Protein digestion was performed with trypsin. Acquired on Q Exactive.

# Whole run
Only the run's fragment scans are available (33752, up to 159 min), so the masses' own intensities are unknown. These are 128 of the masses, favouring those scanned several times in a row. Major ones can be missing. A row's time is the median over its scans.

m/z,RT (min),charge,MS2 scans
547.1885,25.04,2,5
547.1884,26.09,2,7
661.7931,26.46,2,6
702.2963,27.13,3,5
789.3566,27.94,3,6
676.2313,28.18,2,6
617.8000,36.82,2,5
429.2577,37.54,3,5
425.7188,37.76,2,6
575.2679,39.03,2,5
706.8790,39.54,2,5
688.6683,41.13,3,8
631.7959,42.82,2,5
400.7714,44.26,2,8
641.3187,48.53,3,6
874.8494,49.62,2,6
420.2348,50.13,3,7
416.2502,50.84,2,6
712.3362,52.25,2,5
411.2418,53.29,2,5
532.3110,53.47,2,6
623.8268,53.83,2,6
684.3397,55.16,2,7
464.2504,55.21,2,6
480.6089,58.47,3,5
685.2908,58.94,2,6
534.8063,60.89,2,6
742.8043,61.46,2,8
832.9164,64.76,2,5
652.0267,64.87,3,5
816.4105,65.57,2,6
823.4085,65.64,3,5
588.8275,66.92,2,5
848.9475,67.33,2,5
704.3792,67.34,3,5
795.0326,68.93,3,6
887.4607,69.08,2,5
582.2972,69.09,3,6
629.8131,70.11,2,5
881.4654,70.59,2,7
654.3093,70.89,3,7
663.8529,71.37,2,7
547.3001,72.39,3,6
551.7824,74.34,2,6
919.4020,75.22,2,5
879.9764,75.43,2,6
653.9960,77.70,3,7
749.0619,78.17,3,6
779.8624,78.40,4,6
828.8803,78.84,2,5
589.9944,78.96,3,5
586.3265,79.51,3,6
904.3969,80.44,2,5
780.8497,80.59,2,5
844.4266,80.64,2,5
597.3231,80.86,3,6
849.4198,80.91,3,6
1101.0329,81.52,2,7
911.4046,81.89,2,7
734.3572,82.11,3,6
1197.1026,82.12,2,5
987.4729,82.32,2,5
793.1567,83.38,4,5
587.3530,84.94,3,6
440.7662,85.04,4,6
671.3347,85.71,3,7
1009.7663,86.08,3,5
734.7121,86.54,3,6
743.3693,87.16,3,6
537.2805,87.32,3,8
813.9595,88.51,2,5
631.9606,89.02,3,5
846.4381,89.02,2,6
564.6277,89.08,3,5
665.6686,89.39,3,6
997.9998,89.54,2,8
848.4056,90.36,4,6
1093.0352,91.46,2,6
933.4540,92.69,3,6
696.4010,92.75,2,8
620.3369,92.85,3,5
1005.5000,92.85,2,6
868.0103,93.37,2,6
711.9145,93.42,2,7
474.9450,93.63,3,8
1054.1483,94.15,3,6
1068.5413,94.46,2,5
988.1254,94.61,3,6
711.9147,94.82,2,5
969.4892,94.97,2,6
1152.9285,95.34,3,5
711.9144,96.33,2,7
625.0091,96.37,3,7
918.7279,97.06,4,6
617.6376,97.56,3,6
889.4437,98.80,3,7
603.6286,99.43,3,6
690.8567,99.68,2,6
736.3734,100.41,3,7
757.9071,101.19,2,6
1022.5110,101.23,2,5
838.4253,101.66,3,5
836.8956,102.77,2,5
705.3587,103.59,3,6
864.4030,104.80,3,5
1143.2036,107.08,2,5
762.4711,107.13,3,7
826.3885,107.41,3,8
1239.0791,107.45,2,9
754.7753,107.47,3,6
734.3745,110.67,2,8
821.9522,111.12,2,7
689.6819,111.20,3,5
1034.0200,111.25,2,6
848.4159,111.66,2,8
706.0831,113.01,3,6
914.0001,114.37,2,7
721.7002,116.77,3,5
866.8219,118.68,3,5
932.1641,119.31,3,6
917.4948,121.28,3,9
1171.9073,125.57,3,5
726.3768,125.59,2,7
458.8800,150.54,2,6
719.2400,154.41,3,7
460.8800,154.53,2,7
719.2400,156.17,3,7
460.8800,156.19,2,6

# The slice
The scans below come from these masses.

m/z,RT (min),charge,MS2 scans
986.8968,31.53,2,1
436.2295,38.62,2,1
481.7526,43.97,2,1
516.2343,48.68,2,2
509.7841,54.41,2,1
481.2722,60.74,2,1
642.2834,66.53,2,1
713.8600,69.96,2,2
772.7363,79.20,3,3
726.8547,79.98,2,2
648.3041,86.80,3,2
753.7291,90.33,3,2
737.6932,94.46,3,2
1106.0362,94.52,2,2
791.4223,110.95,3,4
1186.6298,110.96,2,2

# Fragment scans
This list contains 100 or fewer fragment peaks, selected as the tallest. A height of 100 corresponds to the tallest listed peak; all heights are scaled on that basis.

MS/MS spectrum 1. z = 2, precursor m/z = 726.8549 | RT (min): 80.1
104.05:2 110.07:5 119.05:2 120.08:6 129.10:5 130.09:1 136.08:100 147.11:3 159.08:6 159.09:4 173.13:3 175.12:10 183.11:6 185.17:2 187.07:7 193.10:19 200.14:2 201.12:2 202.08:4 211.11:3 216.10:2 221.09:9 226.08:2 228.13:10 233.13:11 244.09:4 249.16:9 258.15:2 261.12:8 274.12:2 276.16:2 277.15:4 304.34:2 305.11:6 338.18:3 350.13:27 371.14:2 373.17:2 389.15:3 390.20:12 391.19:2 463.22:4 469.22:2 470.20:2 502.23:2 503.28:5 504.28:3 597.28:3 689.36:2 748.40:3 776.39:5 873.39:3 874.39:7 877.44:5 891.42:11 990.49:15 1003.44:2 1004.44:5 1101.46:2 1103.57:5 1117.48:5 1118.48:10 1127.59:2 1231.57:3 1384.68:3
Annotation:
ion	m/z
y1-18	129.10
y1-17	130.09
imm(Y)	136.08
y1	147.11
a2	159.08
imm(W)	159.09
b2	187.07
internal IN-28	200.14
internal NE-28	216.10
internal NE-18	226.08
internal IN	228.13
internal NE	244.09
internal YI-28	249.16
y2-18	258.15
internal SW	274.12
y2	276.16
internal YI	277.15
b3	350.13
internal DSW-18	371.14
y3-17	373.17
internal DSW	389.15
y3	390.20
b4	463.22
internal DSWI	502.23
y4	503.28
y5	689.36
y6	776.39
y7-17	874.39
y7	891.42
y8	990.49
y9	1103.57
Shortlist:
1. DAYIVDSWINEK: secure, 99%

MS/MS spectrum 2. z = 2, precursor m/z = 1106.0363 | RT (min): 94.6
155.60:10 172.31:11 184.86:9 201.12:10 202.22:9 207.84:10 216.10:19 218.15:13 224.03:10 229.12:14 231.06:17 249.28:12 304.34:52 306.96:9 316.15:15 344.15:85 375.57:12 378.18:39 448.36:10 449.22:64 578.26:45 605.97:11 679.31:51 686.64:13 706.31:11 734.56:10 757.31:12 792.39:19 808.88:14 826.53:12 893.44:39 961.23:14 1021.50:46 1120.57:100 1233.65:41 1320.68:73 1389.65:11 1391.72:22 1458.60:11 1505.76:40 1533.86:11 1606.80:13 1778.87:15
Annotation:
ion	m/z
y2-17	201.12
internal NT	216.10
y2	218.15
internal DL	229.12
b2	231.06
a3	316.15
b3	344.15
y3	378.18
y4	449.22
y5	578.26
y6	679.31
b6	706.31
y7	792.39
y8	893.44
y9	1021.50
y10	1120.57
y11	1233.65
y12	1320.68
y13	1391.72
y14	1505.76
y15	1606.80
Shortlist:
1. DDLFNTNASIVQTLTEAC(+57.02)AK: secure, 99%

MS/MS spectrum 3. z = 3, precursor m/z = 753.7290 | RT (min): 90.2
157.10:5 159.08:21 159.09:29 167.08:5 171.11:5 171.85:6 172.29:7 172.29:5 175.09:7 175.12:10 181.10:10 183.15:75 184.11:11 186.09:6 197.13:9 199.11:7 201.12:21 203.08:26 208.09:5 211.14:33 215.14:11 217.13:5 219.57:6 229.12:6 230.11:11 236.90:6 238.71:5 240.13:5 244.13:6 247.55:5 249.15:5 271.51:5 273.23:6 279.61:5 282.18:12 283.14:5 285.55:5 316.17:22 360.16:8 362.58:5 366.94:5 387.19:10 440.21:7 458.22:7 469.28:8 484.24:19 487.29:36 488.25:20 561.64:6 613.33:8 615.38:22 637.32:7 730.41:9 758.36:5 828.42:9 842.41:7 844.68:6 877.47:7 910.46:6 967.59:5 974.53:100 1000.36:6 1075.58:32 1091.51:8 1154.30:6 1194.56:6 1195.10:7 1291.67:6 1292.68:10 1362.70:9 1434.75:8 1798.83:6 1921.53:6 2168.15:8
Annotation:
ion	m/z
y2-17	201.12
b3	230.11
internal ATA	244.13
internal PIA	282.18
internal PFD	360.16
internal IASD	387.19
y5-18	469.28
internal PIASD	484.24
y5	487.29
internal PFDK	488.25
y6	615.38
y7	730.41
y8	877.47
y18(2+)	910.46
y9	974.53
y10	1075.58
y12	1291.67
y13	1362.70
Shortlist:
1. AGTPIASDIAACITPFDKPATAK: probable, 90%

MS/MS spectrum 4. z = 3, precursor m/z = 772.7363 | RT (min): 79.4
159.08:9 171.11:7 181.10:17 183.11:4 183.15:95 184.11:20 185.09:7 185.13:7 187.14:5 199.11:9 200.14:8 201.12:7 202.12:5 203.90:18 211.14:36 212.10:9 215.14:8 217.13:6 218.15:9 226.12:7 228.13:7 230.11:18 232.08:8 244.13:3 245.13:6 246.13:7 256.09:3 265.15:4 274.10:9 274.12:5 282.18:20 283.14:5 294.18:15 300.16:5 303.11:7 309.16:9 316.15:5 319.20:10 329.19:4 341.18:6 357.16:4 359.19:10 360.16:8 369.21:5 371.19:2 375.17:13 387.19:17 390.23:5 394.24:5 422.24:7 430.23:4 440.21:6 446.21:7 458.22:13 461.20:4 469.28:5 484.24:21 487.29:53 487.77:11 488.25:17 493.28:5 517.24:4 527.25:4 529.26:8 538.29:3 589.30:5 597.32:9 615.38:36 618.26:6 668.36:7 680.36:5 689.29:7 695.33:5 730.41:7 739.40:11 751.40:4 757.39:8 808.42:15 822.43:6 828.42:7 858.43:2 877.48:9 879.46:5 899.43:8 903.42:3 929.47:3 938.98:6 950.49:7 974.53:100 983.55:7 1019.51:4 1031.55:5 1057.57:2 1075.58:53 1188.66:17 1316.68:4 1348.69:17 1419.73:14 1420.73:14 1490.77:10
Against scan 3, the neutral mass is about 57.02 Da heavier. The peaks in common include scan 3's b3, y5, y6, y7, y8, y9 and y10. Shifted by that mass, divided by the ion's charge: scan 3's y12 to 1348.69, y13 to 1419.73, y18(2+) to 938.98.
Annotation:
ion	m/z
internal GT	159.08
internal TP-28	171.11
internal TP-18	181.10
internal PI-28	183.15
internal IA	185.13
internal IT-28	187.14
internal TP	199.11
y2-18	200.14
y2-17	201.12
a3	202.12
internal PI	211.14
b3-18	212.10
internal IT	215.14
internal PF-28	217.13
y2	218.15
b3	230.11
internal AC(+57.02)	232.08
internal DK	244.13
internal PF	245.13
internal C(+57.02)I-28	246.13
internal ASD-18	256.09
internal ASD	274.10
internal C(+57.02)I	274.12
internal PIA	282.18
internal DIA	300.16
internal AAC(+57.02)	303.11
b4-18	309.16
internal SDI	316.15
y3	319.20
internal DKP	341.18
internal C(+57.02)IT-18	357.16
internal PFD	360.16
internal GTPI	369.21
internal DIAA	371.19
internal C(+57.02)IT	375.17
internal IASD	387.19
y4	390.23
b5-18	422.24
internal AC(+57.02)IT	446.21
internal TPFD	461.20
y5-18	469.28
internal PIASD	484.24
y5	487.29
y9(2+)	487.77
internal PFDK	488.25
b6-18	493.28
y10(2+)	538.29
internal PIASDI	597.32
y6	615.38
b8-18	695.33
y7	730.41
b9-18	808.42
y8	877.48
b10-18	879.46
y18(2+)	938.98
b11-18	950.49
y9	974.53
y10-18	1057.57
y10	1075.58
y11	1188.66
y12	1348.69
y13	1419.73
y13 13C	1420.73
y14	1490.77
Shortlist:
1. AGTPIASDIAAC(+57.02)ITPFDKPATAK: secure, 99%

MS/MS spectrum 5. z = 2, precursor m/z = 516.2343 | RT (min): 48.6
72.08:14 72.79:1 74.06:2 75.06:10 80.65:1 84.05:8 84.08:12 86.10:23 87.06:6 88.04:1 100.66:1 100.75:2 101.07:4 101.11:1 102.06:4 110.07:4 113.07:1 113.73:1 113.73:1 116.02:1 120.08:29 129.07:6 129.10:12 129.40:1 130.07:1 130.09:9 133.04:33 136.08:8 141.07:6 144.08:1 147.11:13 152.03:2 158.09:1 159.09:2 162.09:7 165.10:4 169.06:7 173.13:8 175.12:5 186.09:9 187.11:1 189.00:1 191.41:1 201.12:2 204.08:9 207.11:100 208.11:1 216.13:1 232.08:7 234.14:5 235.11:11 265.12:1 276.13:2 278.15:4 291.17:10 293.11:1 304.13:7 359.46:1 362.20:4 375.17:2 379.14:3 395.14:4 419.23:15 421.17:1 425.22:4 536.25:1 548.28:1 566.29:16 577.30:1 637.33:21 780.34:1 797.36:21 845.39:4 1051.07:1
Annotation:
ion	m/z
imm(K-17)	84.08
internal GA-28	101.07
imm(K)	101.11
imm(F)	120.08
internal GA	129.07
y1-18	129.10
y1-17	130.09
imm(C(cam))	133.04
y1	147.11
internal GAG	186.09
internal C(+57.02)A-28	204.08
a2	207.11
y2-18	216.13
internal C(+57.02)A	232.08
y2	234.14
b2	235.11
internal AFG	276.13
y3	291.17
y4	362.20
internal FC(+57.02)A	379.14
b3	395.14
y5	419.23
y6-18	548.28
y6	566.29
y7	637.33
y8-17	780.34
y8	797.36
Shortlist:
1. SFC(+57.02)AFGAGSK: secure, 99%

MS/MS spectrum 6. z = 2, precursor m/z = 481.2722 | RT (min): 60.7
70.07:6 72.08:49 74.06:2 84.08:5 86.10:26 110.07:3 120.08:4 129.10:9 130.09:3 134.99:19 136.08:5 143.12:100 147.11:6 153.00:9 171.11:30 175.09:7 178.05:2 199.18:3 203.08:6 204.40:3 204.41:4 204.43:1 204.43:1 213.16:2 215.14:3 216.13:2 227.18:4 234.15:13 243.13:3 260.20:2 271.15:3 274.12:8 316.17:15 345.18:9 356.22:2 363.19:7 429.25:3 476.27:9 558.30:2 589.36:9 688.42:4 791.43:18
Annotation:
ion	m/z
imm(V)	72.08
imm(K-17)	84.08
imm(L/I)	86.10
y1-18	129.10
y1-17	130.09
a2	143.12
y1	147.11
b2	171.11
internal VC-28	175.09
internal LL-28	199.18
internal VC	203.08
internal VL	213.16
internal LE-28	215.14
y2-18	216.13
internal LL	227.18
y2	234.15
internal LE	243.13
b3	274.12
internal CVL	316.17
y3-18	345.18
internal LLE	356.22
y3	363.19
internal CVLL	429.25
y4	476.27
y5	589.36
y6	688.42
y7	791.43
Shortlist:
1. AVCVLLESK: secure, 99%

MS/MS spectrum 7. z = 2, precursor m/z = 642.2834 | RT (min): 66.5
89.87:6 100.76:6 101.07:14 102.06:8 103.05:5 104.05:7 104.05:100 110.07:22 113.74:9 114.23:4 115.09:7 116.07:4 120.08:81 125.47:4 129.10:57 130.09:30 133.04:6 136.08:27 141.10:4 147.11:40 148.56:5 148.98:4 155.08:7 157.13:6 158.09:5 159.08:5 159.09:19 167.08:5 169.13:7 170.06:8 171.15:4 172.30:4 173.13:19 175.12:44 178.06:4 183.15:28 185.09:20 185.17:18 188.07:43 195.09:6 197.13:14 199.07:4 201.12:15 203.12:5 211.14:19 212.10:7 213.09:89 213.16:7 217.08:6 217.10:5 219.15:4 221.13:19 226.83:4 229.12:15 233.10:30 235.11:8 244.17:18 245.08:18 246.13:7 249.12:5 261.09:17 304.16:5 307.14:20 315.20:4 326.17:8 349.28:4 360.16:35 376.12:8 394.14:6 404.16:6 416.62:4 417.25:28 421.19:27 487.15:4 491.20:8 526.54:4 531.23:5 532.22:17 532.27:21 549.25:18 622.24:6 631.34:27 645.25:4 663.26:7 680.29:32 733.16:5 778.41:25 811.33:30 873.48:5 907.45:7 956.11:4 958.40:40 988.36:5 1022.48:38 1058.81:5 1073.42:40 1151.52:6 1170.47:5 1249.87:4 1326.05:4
Annotation:
ion	m/z
imm(E)	102.06
imm(M)	104.05
imm(F)	120.08
y1-17	158.09
y1	175.12
a2	233.10
b2	261.09
y2	304.16
b3	376.12
y3	417.25
b4-18	487.15
y4	532.27
y5	631.34
y6	778.41
y7	907.45
y8	1022.48
y9	1151.52
Shortlist:
1. MEDEFVDLER selected as M+1: probable, 90%

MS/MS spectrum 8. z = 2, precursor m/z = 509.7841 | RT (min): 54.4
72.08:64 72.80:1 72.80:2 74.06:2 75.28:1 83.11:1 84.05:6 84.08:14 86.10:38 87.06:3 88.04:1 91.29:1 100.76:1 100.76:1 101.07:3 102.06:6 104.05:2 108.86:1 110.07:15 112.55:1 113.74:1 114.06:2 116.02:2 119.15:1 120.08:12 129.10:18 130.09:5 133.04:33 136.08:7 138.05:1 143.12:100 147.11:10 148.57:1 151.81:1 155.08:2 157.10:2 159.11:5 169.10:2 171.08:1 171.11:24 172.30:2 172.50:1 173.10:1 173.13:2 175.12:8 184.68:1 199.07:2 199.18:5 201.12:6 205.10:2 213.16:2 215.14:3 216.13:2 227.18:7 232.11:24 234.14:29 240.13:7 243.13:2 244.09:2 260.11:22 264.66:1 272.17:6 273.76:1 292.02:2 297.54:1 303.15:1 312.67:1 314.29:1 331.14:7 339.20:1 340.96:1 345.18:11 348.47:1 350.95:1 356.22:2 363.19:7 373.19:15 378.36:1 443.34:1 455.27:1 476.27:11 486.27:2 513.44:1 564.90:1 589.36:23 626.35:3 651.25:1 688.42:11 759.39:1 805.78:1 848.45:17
Relative to scan 6, the neutral mass is about 57.02 Da heavier. Recurring here: that scan's b2, y1, y2, y3, y4, y5 and y6. Moved by the same mass: scan 6's b3 to 331.14, y7 to 848.45.
Annotation:
ion	m/z
imm(V)	72.08
imm(E-18)	84.05
imm(K-17)	84.08
imm(L/I)	86.10
imm(E)	102.06
y1-18	129.10
y1-17	130.09
imm(C(cam))	133.04
a2	143.12
y1	147.11
b2	171.11
internal LL-28	199.18
internal VL	213.16
internal LE-28	215.14
y2-18	216.13
internal LL	227.18
internal VC(+57.02)-28	232.11
y2	234.14
internal LE	243.13
internal VC(+57.02)	260.11
a3	303.15
b3	331.14
y3-18	345.18
internal LLE	356.22
y3	363.19
internal C(+57.02)VL	373.19
y4	476.27
internal C(+57.02)VLL	486.27
y5	589.36
y6	688.42
y7	848.45
Shortlist:
1. AVC(+57.02)VLLESK: secure, 99%

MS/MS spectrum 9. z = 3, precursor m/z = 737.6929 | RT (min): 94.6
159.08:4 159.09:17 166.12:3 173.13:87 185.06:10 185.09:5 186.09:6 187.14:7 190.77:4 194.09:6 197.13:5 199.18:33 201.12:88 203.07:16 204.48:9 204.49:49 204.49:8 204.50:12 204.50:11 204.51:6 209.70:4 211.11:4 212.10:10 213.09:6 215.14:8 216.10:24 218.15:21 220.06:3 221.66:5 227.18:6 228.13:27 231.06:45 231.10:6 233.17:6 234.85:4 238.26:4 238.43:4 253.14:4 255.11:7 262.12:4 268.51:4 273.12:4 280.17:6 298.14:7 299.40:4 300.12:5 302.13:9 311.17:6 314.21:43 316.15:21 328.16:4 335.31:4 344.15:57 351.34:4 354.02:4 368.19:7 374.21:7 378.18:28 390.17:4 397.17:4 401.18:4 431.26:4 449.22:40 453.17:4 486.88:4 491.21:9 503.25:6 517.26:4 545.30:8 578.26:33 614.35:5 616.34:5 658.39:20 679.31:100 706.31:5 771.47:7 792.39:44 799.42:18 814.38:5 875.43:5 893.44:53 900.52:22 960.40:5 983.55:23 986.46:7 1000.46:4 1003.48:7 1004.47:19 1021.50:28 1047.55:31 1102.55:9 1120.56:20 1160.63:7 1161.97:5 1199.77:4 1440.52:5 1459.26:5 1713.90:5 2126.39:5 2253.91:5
Same neutral mass as scan 2, at another charge and at about the same time. Recurring here: scan 2's y3, y4, y5, y6, y7, y8, y9 and y10.
Annotation:
ion	m/z
internal AS	159.08
internal NA	186.09
internal TL-28	187.14
internal TL-18	197.13
y2-17	201.12
a2	203.07
internal TE-18	213.09
internal TL	215.14
internal NT	216.10
y2	218.15
internal VQ	228.13
b2	231.06
internal TE	231.10
internal NAS-18	255.11
internal FN	262.12
internal NAS	273.12
internal TEA	302.13
a3	316.15
b3	344.15
y3	378.18
internal NTNA	401.18
y4	449.22
b4	491.21
y5	578.26
y6	679.31
b6	706.31
y7	792.39
y8-18	875.43
y8	893.44
b9-18	960.40
y9-18	1003.48
y9-17	1004.47
y9	1021.50
y10-18	1102.55
y10	1120.56
Shortlist:
1. DDLFNTNASIVQTLTEAC(+57.02)AK: secure, 99%

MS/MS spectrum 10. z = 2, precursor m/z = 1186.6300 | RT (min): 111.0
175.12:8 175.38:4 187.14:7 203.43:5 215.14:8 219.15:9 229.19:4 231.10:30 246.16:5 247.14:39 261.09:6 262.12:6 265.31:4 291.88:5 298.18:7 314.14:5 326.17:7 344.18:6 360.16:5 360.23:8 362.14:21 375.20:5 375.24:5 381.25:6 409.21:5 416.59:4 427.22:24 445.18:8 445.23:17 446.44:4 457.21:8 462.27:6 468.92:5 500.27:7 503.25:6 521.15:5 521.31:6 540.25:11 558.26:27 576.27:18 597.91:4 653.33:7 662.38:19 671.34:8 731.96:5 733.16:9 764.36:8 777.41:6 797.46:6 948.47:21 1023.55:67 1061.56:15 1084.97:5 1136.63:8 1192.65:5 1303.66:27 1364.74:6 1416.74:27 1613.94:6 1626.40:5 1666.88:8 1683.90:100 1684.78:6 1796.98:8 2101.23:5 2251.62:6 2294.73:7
Annotation:
ion	m/z
y1	175.12
a2	187.14
b2	215.14
internal TE	231.10
internal EM	261.09
b3-18	298.18
internal ITE-18	326.17
internal ITE	344.18
internal TEM	362.14
y3	375.24
internal LPGI	381.25
b4-18	427.22
b4	445.23
y4	462.27
b5-18	558.26
b5	576.27
y6	662.38
b6-18	671.34
y7	777.41
y9	948.47
y10	1061.56
y12	1303.66
y13	1416.74
y16-17	1666.88
y16	1683.90
y17	1796.98
Shortlist:
1. TITEMLPGILNQLGNDSLSSLR: secure, 99%

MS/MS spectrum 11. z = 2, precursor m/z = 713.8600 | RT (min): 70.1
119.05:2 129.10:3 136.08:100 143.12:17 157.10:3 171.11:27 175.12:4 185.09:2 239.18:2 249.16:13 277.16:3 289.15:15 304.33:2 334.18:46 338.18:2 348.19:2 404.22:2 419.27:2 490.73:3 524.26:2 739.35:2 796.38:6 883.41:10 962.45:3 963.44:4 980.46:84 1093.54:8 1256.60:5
Annotation:
ion	m/z
imm(Y)	136.08
a2	143.12
internal PS-28	157.10
b2	171.11
y1	175.12
internal PS	185.09
internal YL-28	249.16
internal YL	277.16
b3	334.18
y2	338.18
y8(2+)	490.73
y3	524.26
y5	739.35
y6	796.38
y7	883.41
y8-18	962.45
y8-17	963.44
y8	980.46
y9	1093.54
y10	1256.60
Shortlist:
1. AVYLPSGSQWYR: secure, 99%

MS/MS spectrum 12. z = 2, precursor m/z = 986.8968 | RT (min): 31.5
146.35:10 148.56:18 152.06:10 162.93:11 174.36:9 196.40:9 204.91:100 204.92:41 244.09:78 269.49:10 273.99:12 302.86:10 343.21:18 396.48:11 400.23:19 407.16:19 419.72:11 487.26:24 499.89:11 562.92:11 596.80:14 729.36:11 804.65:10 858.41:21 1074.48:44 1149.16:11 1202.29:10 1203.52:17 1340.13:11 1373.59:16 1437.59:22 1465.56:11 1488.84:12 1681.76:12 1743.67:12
Annotation:
ion	m/z
b2	244.09
y3	343.21
y4	400.23
b3	407.16
y5	487.26
y8	729.36
y9	858.41
y11	1074.48
y12	1203.52
y14-64	1373.59
y14	1437.59
Shortlist:
1. DQYESM(+15.99)ETDEGGQSGPAR: secure, 99%

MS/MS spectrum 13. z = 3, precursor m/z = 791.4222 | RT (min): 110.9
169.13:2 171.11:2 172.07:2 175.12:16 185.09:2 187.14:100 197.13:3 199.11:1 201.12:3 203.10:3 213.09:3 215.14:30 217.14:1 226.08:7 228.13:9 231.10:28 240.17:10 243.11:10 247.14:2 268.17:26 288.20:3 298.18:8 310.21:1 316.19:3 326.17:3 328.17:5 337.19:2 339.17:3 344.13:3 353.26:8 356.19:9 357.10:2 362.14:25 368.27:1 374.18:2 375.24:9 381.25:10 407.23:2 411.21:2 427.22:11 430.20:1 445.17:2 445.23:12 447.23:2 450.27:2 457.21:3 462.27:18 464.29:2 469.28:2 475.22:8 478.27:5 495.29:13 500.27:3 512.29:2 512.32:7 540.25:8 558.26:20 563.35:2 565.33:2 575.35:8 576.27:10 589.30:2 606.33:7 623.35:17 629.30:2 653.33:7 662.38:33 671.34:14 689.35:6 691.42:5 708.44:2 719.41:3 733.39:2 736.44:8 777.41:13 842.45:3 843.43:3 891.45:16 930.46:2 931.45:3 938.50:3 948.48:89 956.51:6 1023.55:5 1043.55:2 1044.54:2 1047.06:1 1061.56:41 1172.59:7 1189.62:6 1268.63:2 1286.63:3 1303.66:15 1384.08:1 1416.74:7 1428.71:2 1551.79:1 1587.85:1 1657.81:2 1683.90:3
Same neutral mass as scan 10, in a different charge state and at about the same time. Recurring here: that scan's y4, y6, y7, y9, y10, y12, y13 and y16.
Annotation:
ion	m/z
internal GI	171.11
internal GN	172.07
y1	175.12
a2	187.14
b2-18	197.13
internal SL	201.12
internal TE-28	203.10
internal TE-18	213.09
b2	215.14
internal LN	228.13
internal TE	231.10
internal NQ	243.11
internal LPG	268.17
y2	288.20
b3-18	298.18
b3	316.19
internal TEM-18	344.13
internal LNQ	356.19
internal TEM	362.14
internal EML	374.18
y3	375.24
internal LPGI	381.25
b4-18	427.22
b4	445.23
y4	462.27
internal ILNQ	469.28
internal ITEM	475.22
internal PGILN	495.29
b5-18	558.26
y5	575.35
b5	576.27
internal PGILNQ	623.35
y6	662.38
b6-18	671.34
b6	689.35
y7	777.41
y16(2+)	842.45
b8	843.43
y8	891.45
y9-18	930.46
y9-17	931.45
b9-18	938.50
y9	948.48
b9	956.51
y10-18	1043.55
y10-17	1044.54
y10	1061.56
y11-17	1172.59
y11	1189.62
y12-17	1286.63
y12	1303.66
y13	1416.74
y16	1683.90
Shortlist:
1. TITEMLPGILNQLGNDSLSSLR: secure, 99%

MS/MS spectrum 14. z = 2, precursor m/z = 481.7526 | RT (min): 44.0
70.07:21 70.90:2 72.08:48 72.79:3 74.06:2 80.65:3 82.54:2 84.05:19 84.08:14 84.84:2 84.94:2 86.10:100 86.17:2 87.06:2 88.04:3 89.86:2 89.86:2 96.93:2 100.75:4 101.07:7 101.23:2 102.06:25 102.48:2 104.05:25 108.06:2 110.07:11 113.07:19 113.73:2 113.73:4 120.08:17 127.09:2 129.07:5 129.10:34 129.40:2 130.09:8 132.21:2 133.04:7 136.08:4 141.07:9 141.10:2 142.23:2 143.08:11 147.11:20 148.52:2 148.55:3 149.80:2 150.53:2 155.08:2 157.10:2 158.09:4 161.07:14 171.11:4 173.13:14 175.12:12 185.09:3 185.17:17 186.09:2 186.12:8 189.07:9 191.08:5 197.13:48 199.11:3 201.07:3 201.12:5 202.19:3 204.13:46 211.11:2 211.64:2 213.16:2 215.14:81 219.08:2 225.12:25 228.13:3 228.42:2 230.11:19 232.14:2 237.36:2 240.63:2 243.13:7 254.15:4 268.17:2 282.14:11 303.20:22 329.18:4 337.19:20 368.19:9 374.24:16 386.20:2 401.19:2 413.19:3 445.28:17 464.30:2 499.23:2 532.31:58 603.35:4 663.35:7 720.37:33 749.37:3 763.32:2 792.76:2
Annotation:
ion	m/z
imm(V)	72.08
imm(E-18)	84.05
imm(K-17)	84.08
imm(L/I)	86.10
a1	102.06
imm(M)	104.05
y1-18	129.10
y1-17	130.09
internal AA	143.08
y1	147.11
internal VG	157.10
internal GM-28	161.07
internal LG	171.11
y2-18	186.12
internal GM	189.07
internal MS-28	191.08
internal MS-18	201.07
y2	204.13
a2	215.14
internal MS	219.08
b2-18	225.12
internal AVG	228.13
internal SAA	230.11
b2	243.13
b3-18	282.14
y3	303.20
internal SAAV	329.18
y4	374.24
b4-18	413.19
y5	445.28
y6	532.31
y7	663.35
y8	720.37
Shortlist:
1. ELGMSAAVGK: secure, 99%

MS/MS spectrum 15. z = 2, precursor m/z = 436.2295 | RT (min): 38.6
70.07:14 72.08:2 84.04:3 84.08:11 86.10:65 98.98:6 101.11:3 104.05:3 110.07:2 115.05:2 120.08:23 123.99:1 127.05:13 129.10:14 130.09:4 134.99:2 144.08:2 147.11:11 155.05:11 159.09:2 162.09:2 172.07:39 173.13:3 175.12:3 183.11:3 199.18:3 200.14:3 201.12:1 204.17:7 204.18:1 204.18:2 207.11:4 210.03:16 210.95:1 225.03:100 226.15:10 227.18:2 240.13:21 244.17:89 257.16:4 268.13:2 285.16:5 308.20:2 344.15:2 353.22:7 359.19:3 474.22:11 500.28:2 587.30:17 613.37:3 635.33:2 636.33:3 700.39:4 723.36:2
Annotation:
ion	m/z
imm(P)	70.07
imm(K-17)	84.08
imm(L/I)	86.10
imm(K)	101.11
y1-18	129.10
y1-17	130.09
a2	144.08
y1	147.11
b2-17	155.05
b2	172.07
internal IL-28	199.18
y2-18	226.15
internal IL	227.18
y2	244.17
a3	257.16
b3-17	268.13
b3	285.16
internal LDD	344.15
y3	359.19
y4	474.22
y5	587.30
y6	700.39
Shortlist:
1. GNILDDPK: secure, 99%

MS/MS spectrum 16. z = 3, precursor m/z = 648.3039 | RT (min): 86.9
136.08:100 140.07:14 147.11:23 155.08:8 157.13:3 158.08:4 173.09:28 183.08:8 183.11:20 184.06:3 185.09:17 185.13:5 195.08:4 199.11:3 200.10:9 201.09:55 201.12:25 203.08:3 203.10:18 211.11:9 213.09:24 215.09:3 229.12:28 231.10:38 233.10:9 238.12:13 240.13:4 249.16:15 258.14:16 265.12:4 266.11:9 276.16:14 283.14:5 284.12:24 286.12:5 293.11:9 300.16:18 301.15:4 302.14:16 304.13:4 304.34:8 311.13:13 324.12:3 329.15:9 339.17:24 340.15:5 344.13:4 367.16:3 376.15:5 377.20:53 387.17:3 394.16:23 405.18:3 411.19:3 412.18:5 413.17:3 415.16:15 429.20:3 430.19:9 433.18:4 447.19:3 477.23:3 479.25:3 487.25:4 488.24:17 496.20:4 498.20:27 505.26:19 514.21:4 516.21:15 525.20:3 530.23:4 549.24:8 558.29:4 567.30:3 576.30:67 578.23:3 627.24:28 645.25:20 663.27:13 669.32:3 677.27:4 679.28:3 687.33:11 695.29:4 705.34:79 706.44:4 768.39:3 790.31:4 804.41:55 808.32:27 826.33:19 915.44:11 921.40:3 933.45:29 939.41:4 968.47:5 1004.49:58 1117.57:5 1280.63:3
Annotation: no ion series assigned
Shortlist: not identified

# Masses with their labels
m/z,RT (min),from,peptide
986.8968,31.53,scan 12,DQYESM(+15.99)ETDEGGQSGPAR
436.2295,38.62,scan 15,GNILDDPK
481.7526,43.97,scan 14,ELGMSAAVGK
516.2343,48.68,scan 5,SFC(+57.02)AFGAGSK
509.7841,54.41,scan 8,AVC(+57.02)VLLESK
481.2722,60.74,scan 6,AVCVLLESK
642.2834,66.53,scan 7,MEDEFVDLER selected as M+1
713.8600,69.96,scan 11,AVYLPSGSQWYR
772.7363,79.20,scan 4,AGTPIASDIAAC(+57.02)ITPFDKPATAK
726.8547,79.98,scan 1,DAYIVDSWINEK
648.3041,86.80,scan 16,unknown
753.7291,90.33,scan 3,AGTPIASDIAACITPFDKPATAK
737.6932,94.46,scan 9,DDLFNTNASIVQTLTEAC(+57.02)AK
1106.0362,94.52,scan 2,DDLFNTNASIVQTLTEAC(+57.02)AK
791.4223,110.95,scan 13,TITEMLPGILNQLGNDSLSSLR
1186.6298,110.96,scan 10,TITEMLPGILNQLGNDSLSSLR